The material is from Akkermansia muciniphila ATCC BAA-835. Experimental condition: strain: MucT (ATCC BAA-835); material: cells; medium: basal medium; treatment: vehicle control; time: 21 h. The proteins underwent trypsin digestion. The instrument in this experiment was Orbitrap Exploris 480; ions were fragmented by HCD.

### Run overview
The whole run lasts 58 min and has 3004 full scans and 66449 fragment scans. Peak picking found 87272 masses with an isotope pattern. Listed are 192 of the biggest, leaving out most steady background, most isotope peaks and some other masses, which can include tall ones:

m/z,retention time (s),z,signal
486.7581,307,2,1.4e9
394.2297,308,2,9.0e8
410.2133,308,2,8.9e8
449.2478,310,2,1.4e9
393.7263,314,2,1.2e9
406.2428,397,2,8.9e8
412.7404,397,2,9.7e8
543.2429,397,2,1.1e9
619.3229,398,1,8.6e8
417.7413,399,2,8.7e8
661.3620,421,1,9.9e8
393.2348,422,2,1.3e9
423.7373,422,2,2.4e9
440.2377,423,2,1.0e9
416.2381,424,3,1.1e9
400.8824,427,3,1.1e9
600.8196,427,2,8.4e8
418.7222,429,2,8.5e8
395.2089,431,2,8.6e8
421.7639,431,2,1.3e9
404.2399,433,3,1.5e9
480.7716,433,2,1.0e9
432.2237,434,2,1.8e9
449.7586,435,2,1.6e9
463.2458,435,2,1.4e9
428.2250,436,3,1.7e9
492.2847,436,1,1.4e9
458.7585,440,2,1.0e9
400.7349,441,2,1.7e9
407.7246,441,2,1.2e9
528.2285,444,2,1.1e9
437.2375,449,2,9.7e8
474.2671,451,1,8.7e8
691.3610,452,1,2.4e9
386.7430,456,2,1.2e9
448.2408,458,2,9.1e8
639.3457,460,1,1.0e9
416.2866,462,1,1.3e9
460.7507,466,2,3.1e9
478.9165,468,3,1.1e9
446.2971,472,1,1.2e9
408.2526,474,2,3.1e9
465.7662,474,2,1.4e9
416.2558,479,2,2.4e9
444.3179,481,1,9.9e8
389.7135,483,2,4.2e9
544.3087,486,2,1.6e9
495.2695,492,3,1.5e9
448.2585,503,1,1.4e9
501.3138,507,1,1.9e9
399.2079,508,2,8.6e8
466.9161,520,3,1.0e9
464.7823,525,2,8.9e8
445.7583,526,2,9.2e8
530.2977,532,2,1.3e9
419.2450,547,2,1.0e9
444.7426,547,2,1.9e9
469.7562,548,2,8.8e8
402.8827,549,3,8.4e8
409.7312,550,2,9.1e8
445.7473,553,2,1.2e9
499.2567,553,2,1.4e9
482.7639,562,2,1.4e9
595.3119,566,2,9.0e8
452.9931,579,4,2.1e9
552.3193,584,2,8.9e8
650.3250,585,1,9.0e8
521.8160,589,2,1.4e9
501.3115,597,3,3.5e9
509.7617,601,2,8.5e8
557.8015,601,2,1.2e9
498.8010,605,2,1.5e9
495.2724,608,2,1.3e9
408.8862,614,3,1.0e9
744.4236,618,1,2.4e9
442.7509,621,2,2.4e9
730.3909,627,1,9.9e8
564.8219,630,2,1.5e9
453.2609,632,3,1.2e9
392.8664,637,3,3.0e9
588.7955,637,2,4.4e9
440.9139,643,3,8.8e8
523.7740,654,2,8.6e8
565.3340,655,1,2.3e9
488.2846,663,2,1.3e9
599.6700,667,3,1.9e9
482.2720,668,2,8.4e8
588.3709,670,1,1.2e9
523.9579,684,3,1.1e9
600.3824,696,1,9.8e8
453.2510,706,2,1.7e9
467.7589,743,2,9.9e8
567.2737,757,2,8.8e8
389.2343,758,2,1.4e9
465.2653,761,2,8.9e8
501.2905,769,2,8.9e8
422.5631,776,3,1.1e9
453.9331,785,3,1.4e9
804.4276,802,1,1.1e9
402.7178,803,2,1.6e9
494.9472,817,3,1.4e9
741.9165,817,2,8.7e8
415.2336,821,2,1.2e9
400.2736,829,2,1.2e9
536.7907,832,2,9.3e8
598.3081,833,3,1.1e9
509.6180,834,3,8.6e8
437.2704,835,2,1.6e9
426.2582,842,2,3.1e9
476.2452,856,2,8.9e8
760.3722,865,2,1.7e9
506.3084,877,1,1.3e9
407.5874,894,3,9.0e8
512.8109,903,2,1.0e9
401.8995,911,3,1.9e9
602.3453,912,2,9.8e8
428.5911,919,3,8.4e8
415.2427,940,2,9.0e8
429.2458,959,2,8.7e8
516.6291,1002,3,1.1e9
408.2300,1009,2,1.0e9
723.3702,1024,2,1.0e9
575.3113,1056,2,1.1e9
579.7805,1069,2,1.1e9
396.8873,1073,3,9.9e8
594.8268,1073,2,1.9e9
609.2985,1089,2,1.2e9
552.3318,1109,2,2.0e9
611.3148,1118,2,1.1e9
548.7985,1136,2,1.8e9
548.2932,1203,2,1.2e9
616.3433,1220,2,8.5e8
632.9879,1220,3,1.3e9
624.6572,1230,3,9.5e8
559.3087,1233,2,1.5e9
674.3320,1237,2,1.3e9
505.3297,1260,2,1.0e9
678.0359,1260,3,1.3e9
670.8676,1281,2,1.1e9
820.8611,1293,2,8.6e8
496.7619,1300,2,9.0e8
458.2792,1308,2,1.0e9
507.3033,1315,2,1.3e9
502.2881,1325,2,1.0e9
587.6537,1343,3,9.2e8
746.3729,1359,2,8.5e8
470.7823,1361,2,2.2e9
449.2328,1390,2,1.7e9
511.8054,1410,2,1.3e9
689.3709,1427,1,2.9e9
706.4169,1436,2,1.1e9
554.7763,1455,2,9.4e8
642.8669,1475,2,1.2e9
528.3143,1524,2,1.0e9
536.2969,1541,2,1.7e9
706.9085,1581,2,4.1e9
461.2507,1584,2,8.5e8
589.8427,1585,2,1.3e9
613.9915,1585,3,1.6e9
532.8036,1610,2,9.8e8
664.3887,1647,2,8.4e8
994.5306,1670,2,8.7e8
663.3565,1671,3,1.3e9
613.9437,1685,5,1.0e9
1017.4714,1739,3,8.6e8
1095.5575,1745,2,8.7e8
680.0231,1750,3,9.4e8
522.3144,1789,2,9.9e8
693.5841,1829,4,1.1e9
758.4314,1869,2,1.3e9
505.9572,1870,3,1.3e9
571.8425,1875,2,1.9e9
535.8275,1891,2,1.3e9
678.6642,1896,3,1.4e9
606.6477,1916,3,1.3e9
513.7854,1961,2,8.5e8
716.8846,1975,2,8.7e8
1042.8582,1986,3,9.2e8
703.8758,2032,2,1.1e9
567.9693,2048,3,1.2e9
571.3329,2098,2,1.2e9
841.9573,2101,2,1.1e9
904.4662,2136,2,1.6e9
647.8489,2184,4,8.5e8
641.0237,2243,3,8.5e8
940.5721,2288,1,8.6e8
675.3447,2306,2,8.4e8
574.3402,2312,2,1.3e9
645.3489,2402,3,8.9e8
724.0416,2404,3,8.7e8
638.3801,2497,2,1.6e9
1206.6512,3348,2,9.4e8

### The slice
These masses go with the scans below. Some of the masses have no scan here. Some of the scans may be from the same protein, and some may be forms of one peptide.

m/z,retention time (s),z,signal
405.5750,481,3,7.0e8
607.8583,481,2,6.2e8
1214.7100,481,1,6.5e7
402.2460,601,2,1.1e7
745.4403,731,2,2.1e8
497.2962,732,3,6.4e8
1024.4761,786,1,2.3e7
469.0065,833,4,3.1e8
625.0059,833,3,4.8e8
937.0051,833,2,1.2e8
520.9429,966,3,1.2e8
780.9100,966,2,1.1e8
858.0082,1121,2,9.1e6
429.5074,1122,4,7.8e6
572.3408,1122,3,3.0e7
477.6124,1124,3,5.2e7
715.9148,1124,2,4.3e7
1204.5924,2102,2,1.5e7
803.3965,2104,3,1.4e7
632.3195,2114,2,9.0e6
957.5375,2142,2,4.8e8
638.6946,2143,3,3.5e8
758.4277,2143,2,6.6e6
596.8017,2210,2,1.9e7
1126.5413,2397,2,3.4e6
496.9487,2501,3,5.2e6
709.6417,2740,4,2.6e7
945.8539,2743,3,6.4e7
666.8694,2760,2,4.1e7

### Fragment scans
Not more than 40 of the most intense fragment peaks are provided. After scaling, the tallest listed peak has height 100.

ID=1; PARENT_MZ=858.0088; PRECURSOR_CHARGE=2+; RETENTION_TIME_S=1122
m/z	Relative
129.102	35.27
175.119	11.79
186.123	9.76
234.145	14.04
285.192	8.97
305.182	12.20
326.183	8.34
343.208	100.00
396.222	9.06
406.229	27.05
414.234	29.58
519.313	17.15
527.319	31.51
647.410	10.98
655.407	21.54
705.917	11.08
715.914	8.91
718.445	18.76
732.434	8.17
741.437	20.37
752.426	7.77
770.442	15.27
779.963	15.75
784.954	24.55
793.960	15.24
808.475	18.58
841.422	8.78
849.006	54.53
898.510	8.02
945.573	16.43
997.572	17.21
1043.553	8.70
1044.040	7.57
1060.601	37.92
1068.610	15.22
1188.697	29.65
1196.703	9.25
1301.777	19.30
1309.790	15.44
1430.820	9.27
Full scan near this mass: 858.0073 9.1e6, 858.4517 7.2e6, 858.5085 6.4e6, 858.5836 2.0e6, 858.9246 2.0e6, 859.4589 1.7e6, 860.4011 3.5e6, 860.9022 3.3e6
Peak assignments:
a2: 129.102
int(GK): 186.123
y2: 234.145
b3: 285.192
y3: 305.182
b4-18: 396.222
y4: 406.229
b4: 414.234
y5: 519.313
b5: 527.319
y6: 647.410
b13(2+): 705.917
y13(2+): 715.914
y7: 718.445
b14-18(2+): 732.434
b14(2+): 741.437
b7-18: 752.426
b7: 770.442
y14(2+): 779.963
b15(2+): 784.954
y15(2+): 808.475
precursor-18(2+): 849.006
b8: 898.510
y9: 945.573
b9: 997.572
y10: 1060.601
b10: 1068.610
y11: 1188.697
b11: 1196.703
y12: 1301.777
b12: 1309.790
y13: 1430.820
Top hit: VGKELKDQVAKLTASK
ID confidence: 99%

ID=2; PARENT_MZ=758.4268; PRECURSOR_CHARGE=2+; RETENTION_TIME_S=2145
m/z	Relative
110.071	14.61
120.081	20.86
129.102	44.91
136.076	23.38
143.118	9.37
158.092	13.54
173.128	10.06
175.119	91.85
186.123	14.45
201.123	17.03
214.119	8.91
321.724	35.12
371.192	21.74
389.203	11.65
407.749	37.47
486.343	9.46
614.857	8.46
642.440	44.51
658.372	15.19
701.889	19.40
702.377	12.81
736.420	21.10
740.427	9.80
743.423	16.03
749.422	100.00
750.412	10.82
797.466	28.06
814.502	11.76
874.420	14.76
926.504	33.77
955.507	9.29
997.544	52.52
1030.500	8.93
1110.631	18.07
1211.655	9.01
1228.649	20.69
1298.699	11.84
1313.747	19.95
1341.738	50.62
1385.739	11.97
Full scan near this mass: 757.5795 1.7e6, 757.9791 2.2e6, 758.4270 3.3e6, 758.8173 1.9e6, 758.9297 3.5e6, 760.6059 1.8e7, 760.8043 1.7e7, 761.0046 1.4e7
Peak assignments:
y1-17: 158.092
a2: 173.128
y1: 175.119
b2: 201.123
b4-18: 371.192
b4: 389.203
y7(2+): 407.749
y4: 486.343
y11(2+): 614.857
y5: 642.440
y12(2+): 658.372
y13(2+): 701.889
b7: 702.377
precursor-18(2+): 749.422
y7-17: 797.466
y7: 814.502
b9: 874.420
y8-17: 926.504
y9-17: 997.544
b10: 1030.500
y10-17: 1110.631
y11-17: 1211.655
b12: 1228.649
y12-17: 1298.699
a13: 1313.747
b13: 1341.738
y13-17: 1385.739
Top hit: ISSTLAEGDRVVIR
ID confidence: 99%

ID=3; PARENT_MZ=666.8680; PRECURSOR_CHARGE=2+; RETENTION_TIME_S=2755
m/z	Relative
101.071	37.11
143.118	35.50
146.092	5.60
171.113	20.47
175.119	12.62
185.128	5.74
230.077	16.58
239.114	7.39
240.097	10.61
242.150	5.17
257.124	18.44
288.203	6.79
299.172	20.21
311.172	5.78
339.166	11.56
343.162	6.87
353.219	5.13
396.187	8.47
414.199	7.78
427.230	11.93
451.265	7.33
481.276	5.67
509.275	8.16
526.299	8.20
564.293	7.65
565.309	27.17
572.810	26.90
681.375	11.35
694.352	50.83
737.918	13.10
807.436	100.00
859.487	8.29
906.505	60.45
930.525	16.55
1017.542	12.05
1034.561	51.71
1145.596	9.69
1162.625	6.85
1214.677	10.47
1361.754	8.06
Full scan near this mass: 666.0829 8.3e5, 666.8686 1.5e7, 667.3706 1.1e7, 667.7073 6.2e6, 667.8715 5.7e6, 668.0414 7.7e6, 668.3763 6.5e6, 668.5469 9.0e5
Peak assignments:
imm Q: 101.071
a2: 143.118
b2: 171.113
y1: 175.119
int(LQ): 242.150
int(QQ): 257.124
y2: 288.203
b3: 299.172
y5-17(2+): 339.166
b4: 427.230
y3: 451.265
b5-17: 509.275
b5: 526.299
y4: 565.309
y9-18(2+): 572.810
y5: 694.352
y6: 807.436
y7: 906.505
y8-17: 1017.542
y8: 1034.561
y9-17: 1145.596
y9: 1162.625
Top hit: GLQQVIENYLR
ID confidence: 99%
Likely also present: DGGLAILFGNLAEEGAVVKK/3 at m/z 667.71, with b3 230.077, b4 343.162, b5 414.199, y8 859.487, y9 930.525, y12 1214.677

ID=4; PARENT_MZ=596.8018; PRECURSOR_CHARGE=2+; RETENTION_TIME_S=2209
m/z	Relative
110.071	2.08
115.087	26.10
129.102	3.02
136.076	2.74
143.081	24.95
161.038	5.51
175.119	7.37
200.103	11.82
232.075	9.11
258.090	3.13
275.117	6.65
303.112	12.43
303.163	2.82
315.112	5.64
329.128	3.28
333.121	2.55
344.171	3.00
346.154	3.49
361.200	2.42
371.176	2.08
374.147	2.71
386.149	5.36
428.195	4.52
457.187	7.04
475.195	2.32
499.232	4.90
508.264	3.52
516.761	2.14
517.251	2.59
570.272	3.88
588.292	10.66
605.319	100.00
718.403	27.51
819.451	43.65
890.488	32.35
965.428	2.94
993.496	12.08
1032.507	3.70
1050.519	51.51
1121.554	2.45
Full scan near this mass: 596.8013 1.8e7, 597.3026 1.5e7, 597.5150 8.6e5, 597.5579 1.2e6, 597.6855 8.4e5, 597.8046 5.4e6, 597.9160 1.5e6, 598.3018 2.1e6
Peak assignments:
a2: 115.087
b2: 143.081
int(GC): 161.038
y1: 175.119
b3: 200.103
int(AGC): 232.075
a4: 275.117
b4: 303.112
int(GCAT): 333.121
y2-17: 344.171
a5: 346.154
y2: 361.200
b5: 374.147
b6-18: 457.187
b6: 475.195
y3: 508.264
y9-18(2+): 516.761
y9-17(2+): 517.251
b7-18: 570.272
y4: 605.319
y5: 718.403
y6: 819.451
y7: 890.488
y8: 993.496
y9-18: 1032.507
y9: 1050.519
y10: 1121.554
Top hit: AAGCATLPFWR
ID confidence: 99%

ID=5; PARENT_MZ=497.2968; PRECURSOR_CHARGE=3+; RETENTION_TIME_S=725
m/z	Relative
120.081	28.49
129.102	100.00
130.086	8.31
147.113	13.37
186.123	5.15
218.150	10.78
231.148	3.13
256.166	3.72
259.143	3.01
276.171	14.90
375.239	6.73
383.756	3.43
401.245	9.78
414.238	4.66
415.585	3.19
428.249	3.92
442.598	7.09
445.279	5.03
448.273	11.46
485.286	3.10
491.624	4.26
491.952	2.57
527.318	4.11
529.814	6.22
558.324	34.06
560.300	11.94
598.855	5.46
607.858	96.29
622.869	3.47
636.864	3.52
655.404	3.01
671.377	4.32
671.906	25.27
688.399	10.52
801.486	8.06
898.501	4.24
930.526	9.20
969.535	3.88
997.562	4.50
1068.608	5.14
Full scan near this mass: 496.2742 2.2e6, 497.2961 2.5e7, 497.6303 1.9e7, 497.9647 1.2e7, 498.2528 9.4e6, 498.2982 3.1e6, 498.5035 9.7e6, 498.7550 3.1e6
Peak assignments:
imm F: 120.081
y1-18: 129.102
y1-17: 130.086
y1: 147.113
int(GK): 186.123
y2: 218.150
b2-17: 259.143
b2: 276.171
b3: 375.239
y7(2+): 401.245
int(VGKE): 414.238
y4-17: 428.249
y4: 445.279
y12(3+): 448.273
precursor-17(3+): 491.624
y9(2+): 529.814
y10(2+): 558.324
y5: 560.300
y11-18(2+): 598.855
y11(2+): 607.858
b11(2+): 636.864
y12(2+): 671.906
y6: 688.399
y7: 801.486
y8: 930.526
Top hit: FKVGKELKDQVAK
ID confidence: 99%

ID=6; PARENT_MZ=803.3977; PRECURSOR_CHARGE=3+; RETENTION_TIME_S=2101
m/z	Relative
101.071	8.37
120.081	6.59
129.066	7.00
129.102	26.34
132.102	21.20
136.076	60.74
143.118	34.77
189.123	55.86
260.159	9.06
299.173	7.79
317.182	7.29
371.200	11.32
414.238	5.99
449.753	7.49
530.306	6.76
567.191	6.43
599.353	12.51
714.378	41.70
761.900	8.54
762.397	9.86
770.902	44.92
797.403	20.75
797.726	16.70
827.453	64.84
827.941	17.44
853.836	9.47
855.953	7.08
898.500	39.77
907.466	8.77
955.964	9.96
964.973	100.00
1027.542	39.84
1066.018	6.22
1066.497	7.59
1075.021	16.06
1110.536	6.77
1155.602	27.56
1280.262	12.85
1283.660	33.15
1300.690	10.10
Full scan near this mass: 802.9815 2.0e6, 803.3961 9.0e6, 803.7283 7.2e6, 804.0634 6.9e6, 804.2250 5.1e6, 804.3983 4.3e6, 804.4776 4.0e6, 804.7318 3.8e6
Peak assignments:
imm Q: 101.071
b2-17(2+): 120.081
int(GA): 129.066
y1: 132.102
imm Y: 136.076
y2: 189.123
y3: 260.159
y4-18: 299.173
y4: 317.182
b7(2+): 414.238
b8(2+): 449.753
b5: 599.353
b6: 714.378
b13-18(2+): 761.900
b13-18(2+) isotope: 762.397
b13(2+): 770.902
precursor-17(3+): 797.726
b15(2+): 855.953
b8: 898.500
b16(2+): 907.466
b17-18(2+): 955.964
b17(2+): 964.973
b9: 1027.542
b19-18(2+): 1066.018
b19-17(2+): 1066.497
b19(2+): 1075.021
b20(2+): 1110.536
b10: 1155.602
b11: 1283.660
Top hit: RVTLEDLAEQQKEIGCDYGAGI
ID confidence: 99%

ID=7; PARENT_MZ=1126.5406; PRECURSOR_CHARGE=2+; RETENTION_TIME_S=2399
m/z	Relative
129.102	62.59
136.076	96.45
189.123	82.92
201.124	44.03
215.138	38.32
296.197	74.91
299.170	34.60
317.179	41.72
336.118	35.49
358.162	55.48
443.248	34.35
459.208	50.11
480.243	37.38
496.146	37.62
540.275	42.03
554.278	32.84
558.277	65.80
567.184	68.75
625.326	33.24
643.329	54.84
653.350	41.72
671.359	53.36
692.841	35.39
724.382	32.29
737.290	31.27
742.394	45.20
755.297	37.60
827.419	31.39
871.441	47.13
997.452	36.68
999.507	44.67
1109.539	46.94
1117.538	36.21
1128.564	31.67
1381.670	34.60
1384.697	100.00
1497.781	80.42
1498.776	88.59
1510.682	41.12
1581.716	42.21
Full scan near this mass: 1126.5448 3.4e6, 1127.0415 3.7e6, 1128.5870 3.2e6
Against scan 6, this peptide measures about 156.10 Da lighter. Shared peaks include scan 6's y2 and y4. Moved by the same mass: that scan's b5 to 443.248 (b4 here), b6 to 558.277 (b5 here), b8 to 742.394 (b7 here), b9 to 871.441 (b8 here), b10 to 999.507 (b9 here).
Peak assignments:
imm Y: 136.076
y2: 189.123
b2: 201.124
int(TL): 215.138
b3-18: 296.197
y4-18: 299.170
y4: 317.179
int(DYG): 336.118
int(LED): 358.162
b4: 443.248
int(TLED): 459.208
y5: 480.243
b5-18: 540.275
b5: 558.277
b6-18: 653.350
b6: 671.359
b12(2+): 692.841
b7-18: 724.382
y8-18: 737.290
b7: 742.394
y8: 755.297
b8: 871.441
b9: 999.507
b10-18: 1109.539
precursor-18(2+): 1117.538
b12: 1384.697
b13: 1497.781
b13 isotope: 1498.776
y14: 1510.682
y15: 1581.716
Top hit: VTLEDLAEQQKEIGCDYGAGI
ID confidence: 99%

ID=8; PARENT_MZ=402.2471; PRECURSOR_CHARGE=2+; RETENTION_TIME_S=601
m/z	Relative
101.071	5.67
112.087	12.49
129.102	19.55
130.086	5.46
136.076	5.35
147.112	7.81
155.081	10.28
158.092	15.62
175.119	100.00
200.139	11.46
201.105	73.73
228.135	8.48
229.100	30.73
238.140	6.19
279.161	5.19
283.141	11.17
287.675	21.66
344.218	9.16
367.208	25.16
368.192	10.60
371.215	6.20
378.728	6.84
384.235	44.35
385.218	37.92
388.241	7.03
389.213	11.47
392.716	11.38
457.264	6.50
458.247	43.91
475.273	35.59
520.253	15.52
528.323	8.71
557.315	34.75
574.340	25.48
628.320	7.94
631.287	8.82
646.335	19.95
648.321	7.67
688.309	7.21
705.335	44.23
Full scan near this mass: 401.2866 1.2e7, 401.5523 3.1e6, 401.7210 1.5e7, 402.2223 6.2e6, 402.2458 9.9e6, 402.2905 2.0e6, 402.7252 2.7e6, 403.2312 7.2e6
Peak assignments:
imm R-17: 112.087
y1-17: 158.092
y1: 175.119
y3-17: 371.215
y3: 388.241
Top hit: KVSTRGR
ID confidence: 80%

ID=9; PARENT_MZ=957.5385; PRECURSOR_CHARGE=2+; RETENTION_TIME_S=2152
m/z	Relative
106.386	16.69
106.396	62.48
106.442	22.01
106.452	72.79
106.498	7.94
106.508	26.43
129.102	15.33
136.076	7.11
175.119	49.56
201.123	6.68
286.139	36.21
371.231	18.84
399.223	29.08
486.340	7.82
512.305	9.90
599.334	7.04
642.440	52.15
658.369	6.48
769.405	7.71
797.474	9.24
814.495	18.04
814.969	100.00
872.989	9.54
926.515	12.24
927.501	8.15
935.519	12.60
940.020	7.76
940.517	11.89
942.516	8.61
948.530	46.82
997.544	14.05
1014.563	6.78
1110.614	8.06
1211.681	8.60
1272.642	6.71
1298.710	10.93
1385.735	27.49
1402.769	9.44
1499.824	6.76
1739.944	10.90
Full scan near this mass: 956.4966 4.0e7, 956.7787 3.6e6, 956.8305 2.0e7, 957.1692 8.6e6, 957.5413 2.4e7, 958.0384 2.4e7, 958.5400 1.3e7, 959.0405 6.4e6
Relative to scan 2, this peptide measures about 398.22 Da heavier. The two peak together, so the shorter may have broken off the longer in the ion source. Recurring here: that scan's y1, y4, y5, y7 and y12(2+). Shifted by that mass: that scan's b2 to 599.334 (b6 here), b9 to 1272.642 (b13 here), b13 to 1739.944 (b17 here).
Peak assignments:
y1: 175.119
int(IS): 201.123
b3: 286.139
a4: 371.231
b4: 399.223
y4: 486.340
b5: 512.305
b6: 599.334
y5: 642.440
y12(2+): 658.369
b8-18: 769.405
y7: 814.495
y15(2+): 814.969
y8-17: 926.515
precursor-18(2+): 948.530
y9-17: 997.544
y9: 1014.563
y10-17: 1110.614
y11-17: 1211.681
b13: 1272.642
y12-17: 1298.710
y13-17: 1385.735
y13: 1402.769
b17: 1739.944
Top hit: AVDIISSTLAEGDRVVIR
ID confidence: 99%

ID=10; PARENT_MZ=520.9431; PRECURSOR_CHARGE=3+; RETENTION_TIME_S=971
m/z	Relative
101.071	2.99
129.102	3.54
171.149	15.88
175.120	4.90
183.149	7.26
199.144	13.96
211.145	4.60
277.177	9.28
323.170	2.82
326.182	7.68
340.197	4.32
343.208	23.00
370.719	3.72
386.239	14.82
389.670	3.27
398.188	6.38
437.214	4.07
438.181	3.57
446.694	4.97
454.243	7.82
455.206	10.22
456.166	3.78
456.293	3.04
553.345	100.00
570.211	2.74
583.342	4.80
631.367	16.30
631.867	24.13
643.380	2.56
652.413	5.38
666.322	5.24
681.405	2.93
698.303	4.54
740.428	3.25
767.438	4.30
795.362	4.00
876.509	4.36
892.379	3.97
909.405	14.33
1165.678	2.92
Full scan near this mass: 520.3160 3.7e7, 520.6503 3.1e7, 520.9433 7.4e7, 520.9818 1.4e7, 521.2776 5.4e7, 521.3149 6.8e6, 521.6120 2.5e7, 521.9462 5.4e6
Peak assignments:
imm Q: 101.071
y1: 175.120
int(PI-28): 183.149
int(PI): 211.145
y5(2+): 277.177
b3-17: 323.170
y3-17: 326.182
b3: 340.197
y3: 343.208
b4-17: 437.214
b8-17(2+): 446.694
b4: 454.243
b8(2+): 455.206
y4: 456.293
y5: 553.345
y6: 652.413
b6: 666.322
y7: 767.438
b8-17: 892.379
b8: 909.405
Top hit: NPKNPDQDVPIPAR
ID confidence: 99%

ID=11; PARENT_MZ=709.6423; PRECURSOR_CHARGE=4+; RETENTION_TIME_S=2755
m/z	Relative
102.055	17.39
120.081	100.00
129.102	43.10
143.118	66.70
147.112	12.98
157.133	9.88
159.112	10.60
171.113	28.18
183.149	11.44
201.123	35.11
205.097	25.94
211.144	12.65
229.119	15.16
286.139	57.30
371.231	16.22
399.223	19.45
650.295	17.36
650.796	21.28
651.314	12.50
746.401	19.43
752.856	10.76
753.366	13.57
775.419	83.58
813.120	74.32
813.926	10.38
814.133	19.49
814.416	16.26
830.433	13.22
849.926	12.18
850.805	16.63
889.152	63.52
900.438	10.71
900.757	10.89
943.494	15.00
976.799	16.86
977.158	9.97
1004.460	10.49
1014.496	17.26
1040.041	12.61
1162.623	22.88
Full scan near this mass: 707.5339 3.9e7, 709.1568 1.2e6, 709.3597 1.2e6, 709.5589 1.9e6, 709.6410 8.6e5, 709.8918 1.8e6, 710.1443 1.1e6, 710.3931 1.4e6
Peak assignments:
imm E: 102.055
imm F: 120.081
y1-18: 129.102
a2: 143.118
y1: 147.112
b2: 171.113
int(IS): 201.123
int(FG): 205.097
int(DI): 229.119
b3: 286.139
a4: 371.231
b4: 399.223
y20(3+): 746.401
y21(3+): 775.419
y22(3+): 813.120
b16(2+): 813.926
y23(3+): 850.805
y24(3+): 889.152
y21(2+): 1162.623
Top hit: AVDIISSTLAEGDRVVIRNFGTFQVK
ID confidence: 90%

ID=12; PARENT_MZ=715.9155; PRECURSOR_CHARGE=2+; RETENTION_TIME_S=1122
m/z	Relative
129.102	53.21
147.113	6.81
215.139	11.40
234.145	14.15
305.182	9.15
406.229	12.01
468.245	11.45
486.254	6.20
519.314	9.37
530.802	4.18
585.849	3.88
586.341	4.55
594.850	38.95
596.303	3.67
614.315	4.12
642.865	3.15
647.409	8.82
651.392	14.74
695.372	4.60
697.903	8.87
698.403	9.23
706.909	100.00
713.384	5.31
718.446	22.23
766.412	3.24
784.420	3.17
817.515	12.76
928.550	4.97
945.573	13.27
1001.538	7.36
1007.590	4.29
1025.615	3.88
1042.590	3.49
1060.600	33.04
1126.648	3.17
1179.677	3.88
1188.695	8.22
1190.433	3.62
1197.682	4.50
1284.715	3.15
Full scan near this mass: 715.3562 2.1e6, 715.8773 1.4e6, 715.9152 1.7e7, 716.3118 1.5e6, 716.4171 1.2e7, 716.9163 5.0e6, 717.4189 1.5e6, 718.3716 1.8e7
Against scan 1, this peptide measures about 284.19 Da lighter. Shared peaks include scan 1's y3, y4, y5, y6, y7, y9, y10 and y11. Moved by the same mass, divided by the ion's charge: scan 1's b7 to 486.254 (b4 here), b8 to 614.315 (b5 here), b9 to 713.384 (b6 here), b10 to 784.420 (b7 here), b15(2+) to 642.865 (b12(2+) here).
Peak assignments:
y1-18: 129.102
y1: 147.113
a2: 215.139
y2: 234.145
y3: 305.182
y4: 406.229
b4-18: 468.245
b4: 486.254
y5: 519.314
y10(2+): 530.802
y11-18(2+): 585.849
y11-17(2+): 586.341
y11(2+): 594.850
b5-18: 596.303
b5: 614.315
b12(2+): 642.865
y6: 647.409
y12(2+): 651.392
b6-18: 695.372
precursor-18(2+): 706.909
b6: 713.384
y7: 718.446
b7-18: 766.412
b7: 784.420
y8: 817.515
y9-17: 928.550
y9: 945.573
b9-18: 1007.590
y10-18: 1042.590
y10: 1060.600
b10: 1126.648
b11-18: 1179.677
y11: 1188.695
b11: 1197.682
b12: 1284.715
Top hit: ELKDQVAKLTASK
ID confidence: 99%

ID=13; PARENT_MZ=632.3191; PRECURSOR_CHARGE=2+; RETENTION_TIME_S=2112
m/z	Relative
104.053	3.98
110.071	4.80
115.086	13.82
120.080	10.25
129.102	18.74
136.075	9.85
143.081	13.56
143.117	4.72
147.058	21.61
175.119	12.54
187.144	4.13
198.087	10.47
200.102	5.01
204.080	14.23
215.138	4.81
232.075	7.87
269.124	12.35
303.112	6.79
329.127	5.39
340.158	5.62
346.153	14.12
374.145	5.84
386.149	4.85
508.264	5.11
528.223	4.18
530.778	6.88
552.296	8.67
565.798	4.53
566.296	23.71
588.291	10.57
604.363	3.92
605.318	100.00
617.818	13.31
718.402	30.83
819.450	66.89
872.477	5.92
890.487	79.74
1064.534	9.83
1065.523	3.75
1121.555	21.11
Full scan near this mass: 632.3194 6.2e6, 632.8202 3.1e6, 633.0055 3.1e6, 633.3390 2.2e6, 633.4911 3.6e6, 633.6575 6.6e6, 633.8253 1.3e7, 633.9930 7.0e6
Compared with scan 4, this peptide measures about 71.03 Da heavier. Recurring here: scan 4's b2, b3, y1, y3, y4, y5, y6 and y7. Moved by the same mass: scan 4's b4 to 374.145, y8 to 1064.534, y9 to 1121.555.
Peak assignments:
a2: 115.086
imm F: 120.080
b2: 143.081
y1: 175.119
int(TL-28): 187.144
b3: 200.102
int(GC[Propionamide]-28): 204.080
int(TL): 215.138
int(GC[Propionamide]): 232.075
int(AGC[Propionamide]): 303.112
a4: 346.153
b4: 374.145
y3: 508.264
b6-18: 528.223
y4-17: 588.291
y4: 605.318
y5: 718.402
y6: 819.450
y7-18: 872.477
y7: 890.487
y8: 1064.534
y9: 1121.555
Top hit: AAGC[Propionamide]ATLPFWR
ID confidence: 75%

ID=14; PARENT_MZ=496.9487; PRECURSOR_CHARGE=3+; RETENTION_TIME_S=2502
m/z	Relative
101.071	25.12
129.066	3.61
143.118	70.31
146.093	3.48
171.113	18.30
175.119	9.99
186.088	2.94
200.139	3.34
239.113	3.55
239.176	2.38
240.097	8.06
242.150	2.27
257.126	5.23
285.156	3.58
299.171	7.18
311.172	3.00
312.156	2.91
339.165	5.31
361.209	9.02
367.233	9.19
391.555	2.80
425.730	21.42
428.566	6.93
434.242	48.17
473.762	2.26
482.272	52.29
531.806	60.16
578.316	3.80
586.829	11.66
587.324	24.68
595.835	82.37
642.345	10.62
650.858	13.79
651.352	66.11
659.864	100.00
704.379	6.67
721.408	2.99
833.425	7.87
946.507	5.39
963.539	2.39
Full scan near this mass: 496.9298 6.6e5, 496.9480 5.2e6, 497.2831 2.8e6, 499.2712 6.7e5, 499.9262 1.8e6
Compared with scan 3, this peptide measures about 156.10 Da heavier. The peaks in common include that scan's b2, b3 and y1. Shifted by that mass: scan 3's y4 to 721.408 (y5 here), y6 to 963.539 (y7 here).
Peak assignments:
imm Q: 101.071
a2: 143.118
b2: 171.113
y1: 175.119
int(LQ): 242.150
int(QQ): 257.126
b3: 299.171
y5(2+): 361.209
y6(2+): 425.730
y7-17(2+): 473.762
y7(2+): 482.272
y8(2+): 531.806
y9-18(2+): 586.829
y9-17(2+): 587.324
y9(2+): 595.835
y10-18(2+): 650.858
y10-17(2+): 651.352
y10(2+): 659.864
y5-17: 704.379
y5: 721.408
y6-17: 833.425
y7-17: 946.507
y7: 963.539
Top hit: GLQQVIENYLRR
ID confidence: 99%

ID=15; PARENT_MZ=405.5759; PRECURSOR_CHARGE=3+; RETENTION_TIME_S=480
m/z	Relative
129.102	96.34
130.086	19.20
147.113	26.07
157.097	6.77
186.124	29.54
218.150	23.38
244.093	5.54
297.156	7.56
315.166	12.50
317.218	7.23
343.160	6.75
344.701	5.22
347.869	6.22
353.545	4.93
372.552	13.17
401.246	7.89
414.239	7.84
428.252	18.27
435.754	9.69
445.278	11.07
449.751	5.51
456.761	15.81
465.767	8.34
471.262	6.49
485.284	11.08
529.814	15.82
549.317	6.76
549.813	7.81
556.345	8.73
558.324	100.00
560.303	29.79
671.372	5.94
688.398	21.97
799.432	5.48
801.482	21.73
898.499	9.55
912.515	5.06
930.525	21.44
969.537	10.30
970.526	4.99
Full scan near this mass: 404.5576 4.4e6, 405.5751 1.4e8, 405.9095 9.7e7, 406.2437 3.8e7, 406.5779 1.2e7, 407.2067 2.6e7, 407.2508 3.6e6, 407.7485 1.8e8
Relative to scan 5, the neutral mass is about 275.16 Da lighter. The peaks in common include scan 5's y4, y5, y6, y7, y7(2+), y8, y9(2+) and y10(2+).
Peak assignments:
a2: 129.102
y1-17: 130.086
y1: 147.113
b2: 157.097
int(GK): 186.124
y2: 218.150
int(DQ): 244.093
int(GKE-18): 297.156
int(GKE): 315.166
y3: 317.218
int(DQV): 343.160
y6(2+): 344.701
y9(3+): 353.545
y10(3+): 372.552
y7(2+): 401.246
b4: 414.239
y4-17: 428.252
y4: 445.278
b8(2+): 449.751
y8-18(2+): 456.761
y8(2+): 465.767
y9(2+): 529.814
y10-18(2+): 549.317
y10-17(2+): 549.813
y10(2+): 558.324
y5: 560.303
y6-17: 671.372
y6: 688.398
y7: 801.482
b8: 898.499
y8-18: 912.515
y8: 930.525
Top hit: VGKELKDQVAK
ID confidence: 99%

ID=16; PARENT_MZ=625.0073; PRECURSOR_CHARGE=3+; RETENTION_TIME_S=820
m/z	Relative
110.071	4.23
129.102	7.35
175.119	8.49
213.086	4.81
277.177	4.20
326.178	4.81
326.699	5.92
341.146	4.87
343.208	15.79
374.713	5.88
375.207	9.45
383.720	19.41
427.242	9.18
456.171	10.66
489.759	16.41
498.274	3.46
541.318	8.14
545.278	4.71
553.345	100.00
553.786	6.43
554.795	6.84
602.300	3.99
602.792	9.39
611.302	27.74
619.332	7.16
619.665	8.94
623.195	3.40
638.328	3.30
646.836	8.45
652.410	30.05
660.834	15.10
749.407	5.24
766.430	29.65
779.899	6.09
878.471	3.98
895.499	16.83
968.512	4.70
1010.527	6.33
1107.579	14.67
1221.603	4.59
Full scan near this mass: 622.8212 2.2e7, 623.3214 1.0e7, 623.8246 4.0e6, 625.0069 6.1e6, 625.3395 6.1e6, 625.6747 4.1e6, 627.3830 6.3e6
Relative to scan 10, the neutral mass is about 312.19 Da heavier. Shared peaks include scan 10's y1, y3, y5, y5(2+) and y6. Shifted by that mass, divided by the ion's charge: that scan's b4 to 766.430 (b7 here), b8 to 1221.603 (b11 here), b8(2+) to 611.302 (b11(2+) here).
Peak assignments:
a2: 129.102
y1: 175.119
int(PD): 213.086
y5(2+): 277.177
y3-17: 326.178
b6(2+): 326.699
int(PDQ): 341.146
y3: 343.208
b7-18(2+): 374.713
b7-17(2+): 375.207
b7(2+): 383.720
b4: 427.242
int(PDQD): 456.171
b9(2+): 489.759
b10-17(2+): 545.278
y5: 553.345
b10(2+): 553.786
b11-18(2+): 602.300
b11-17(2+): 602.792
b11(2+): 611.302
precursor-17(3+): 619.332
precursor-17(3+) isotope: 619.665
y6: 652.410
b12(2+): 660.834
b7-17: 749.407
b7: 766.430
y8-17: 878.471
y8: 895.499
y9: 1010.527
y10: 1107.579
b11: 1221.603
Top hit: VGRNPKNPDQDVPIPAR
ID confidence: 99%

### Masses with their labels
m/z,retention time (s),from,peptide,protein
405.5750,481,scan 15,VGKELKDQVAK,Histone family protein DNA-binding protein (B2UMR7)
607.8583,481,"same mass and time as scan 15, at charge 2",VGKELKDQVAK,Histone family protein DNA-binding protein (B2UMR7)
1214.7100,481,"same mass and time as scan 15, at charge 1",VGKELKDQVAK,Histone family protein DNA-binding protein (B2UMR7)
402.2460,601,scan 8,KVSTRGR (uncertain),"Transcriptional regulator, BadM/Rrf2 family (B2UP51), if the peptide is right"
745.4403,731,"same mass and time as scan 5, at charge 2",FKVGKELKDQVAK,Histone family protein DNA-binding protein (B2UMR7)
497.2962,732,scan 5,FKVGKELKDQVAK,Histone family protein DNA-binding protein (B2UMR7)
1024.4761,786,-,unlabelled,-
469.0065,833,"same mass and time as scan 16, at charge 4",VGRNPKNPDQDVPIPAR,Histone family protein DNA-binding protein (B2UMR7)
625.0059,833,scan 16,VGRNPKNPDQDVPIPAR,Histone family protein DNA-binding protein (B2UMR7)
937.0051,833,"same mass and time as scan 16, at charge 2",VGRNPKNPDQDVPIPAR,Histone family protein DNA-binding protein (B2UMR7)
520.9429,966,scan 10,NPKNPDQDVPIPAR,Histone family protein DNA-binding protein (B2UMR7)
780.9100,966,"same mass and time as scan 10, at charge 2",NPKNPDQDVPIPAR,Histone family protein DNA-binding protein (B2UMR7)
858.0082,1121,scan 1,VGKELKDQVAKLTASK,Histone family protein DNA-binding protein (B2UMR7)
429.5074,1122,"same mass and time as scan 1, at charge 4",VGKELKDQVAKLTASK,Histone family protein DNA-binding protein (B2UMR7)
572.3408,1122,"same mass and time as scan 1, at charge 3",VGKELKDQVAKLTASK,Histone family protein DNA-binding protein (B2UMR7)
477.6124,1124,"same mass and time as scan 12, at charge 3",ELKDQVAKLTASK,Histone family protein DNA-binding protein (B2UMR7)
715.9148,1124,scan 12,ELKDQVAKLTASK,Histone family protein DNA-binding protein (B2UMR7)
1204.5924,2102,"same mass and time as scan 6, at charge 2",RVTLEDLAEQQKEIGCDYGAGI,"Transcriptional regulator, BadM/Rrf2 family (B2UP51)"
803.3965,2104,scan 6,RVTLEDLAEQQKEIGCDYGAGI,"Transcriptional regulator, BadM/Rrf2 family (B2UP51)"
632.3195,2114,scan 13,AAGC[Propionamide]ATLPFWR (uncertain),"Transcriptional regulator, BadM/Rrf2 family (B2UP51), if the peptide is right"
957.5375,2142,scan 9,AVDIISSTLAEGDRVVIR,Histone family protein DNA-binding protein (B2UMR7)
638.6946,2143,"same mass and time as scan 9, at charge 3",AVDIISSTLAEGDRVVIR,Histone family protein DNA-binding protein (B2UMR7)
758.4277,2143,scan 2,ISSTLAEGDRVVIR,Histone family protein DNA-binding protein (B2UMR7)
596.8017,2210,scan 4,AAGCATLPFWR,"Transcriptional regulator, BadM/Rrf2 family (B2UP51)"
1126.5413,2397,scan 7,VTLEDLAEQQKEIGCDYGAGI,"Transcriptional regulator, BadM/Rrf2 family (B2UP51)"
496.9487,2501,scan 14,GLQQVIENYLRR,"Transcriptional regulator, BadM/Rrf2 family (B2UP51)"
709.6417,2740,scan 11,AVDIISSTLAEGDRVVIRNFGTFQVK,Histone family protein DNA-binding protein (B2UMR7)
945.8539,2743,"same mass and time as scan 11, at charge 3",AVDIISSTLAEGDRVVIRNFGTFQVK,Histone family protein DNA-binding protein (B2UMR7)
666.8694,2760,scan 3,GLQQVIENYLR,"Transcriptional regulator, BadM/Rrf2 family (B2UP51)"

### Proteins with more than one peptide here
- Scans 1, 2, 5, 9, 10, 11, 12, 15 and 16: 9 peptides of Histone family protein DNA-binding protein (Amuc_0281, B2UMR7). These scans cover residues 32-57, 63-79 and 84-101 of its 101 residues.
- Scans 3, 4, 6, 7 and 14: 5 peptides of Transcriptional regulator, BadM/Rrf2 family (Amuc_2012, B2UP51). These scans cover residues 104-147 of its 147 residues. Scans 8 and 13 may belong here too.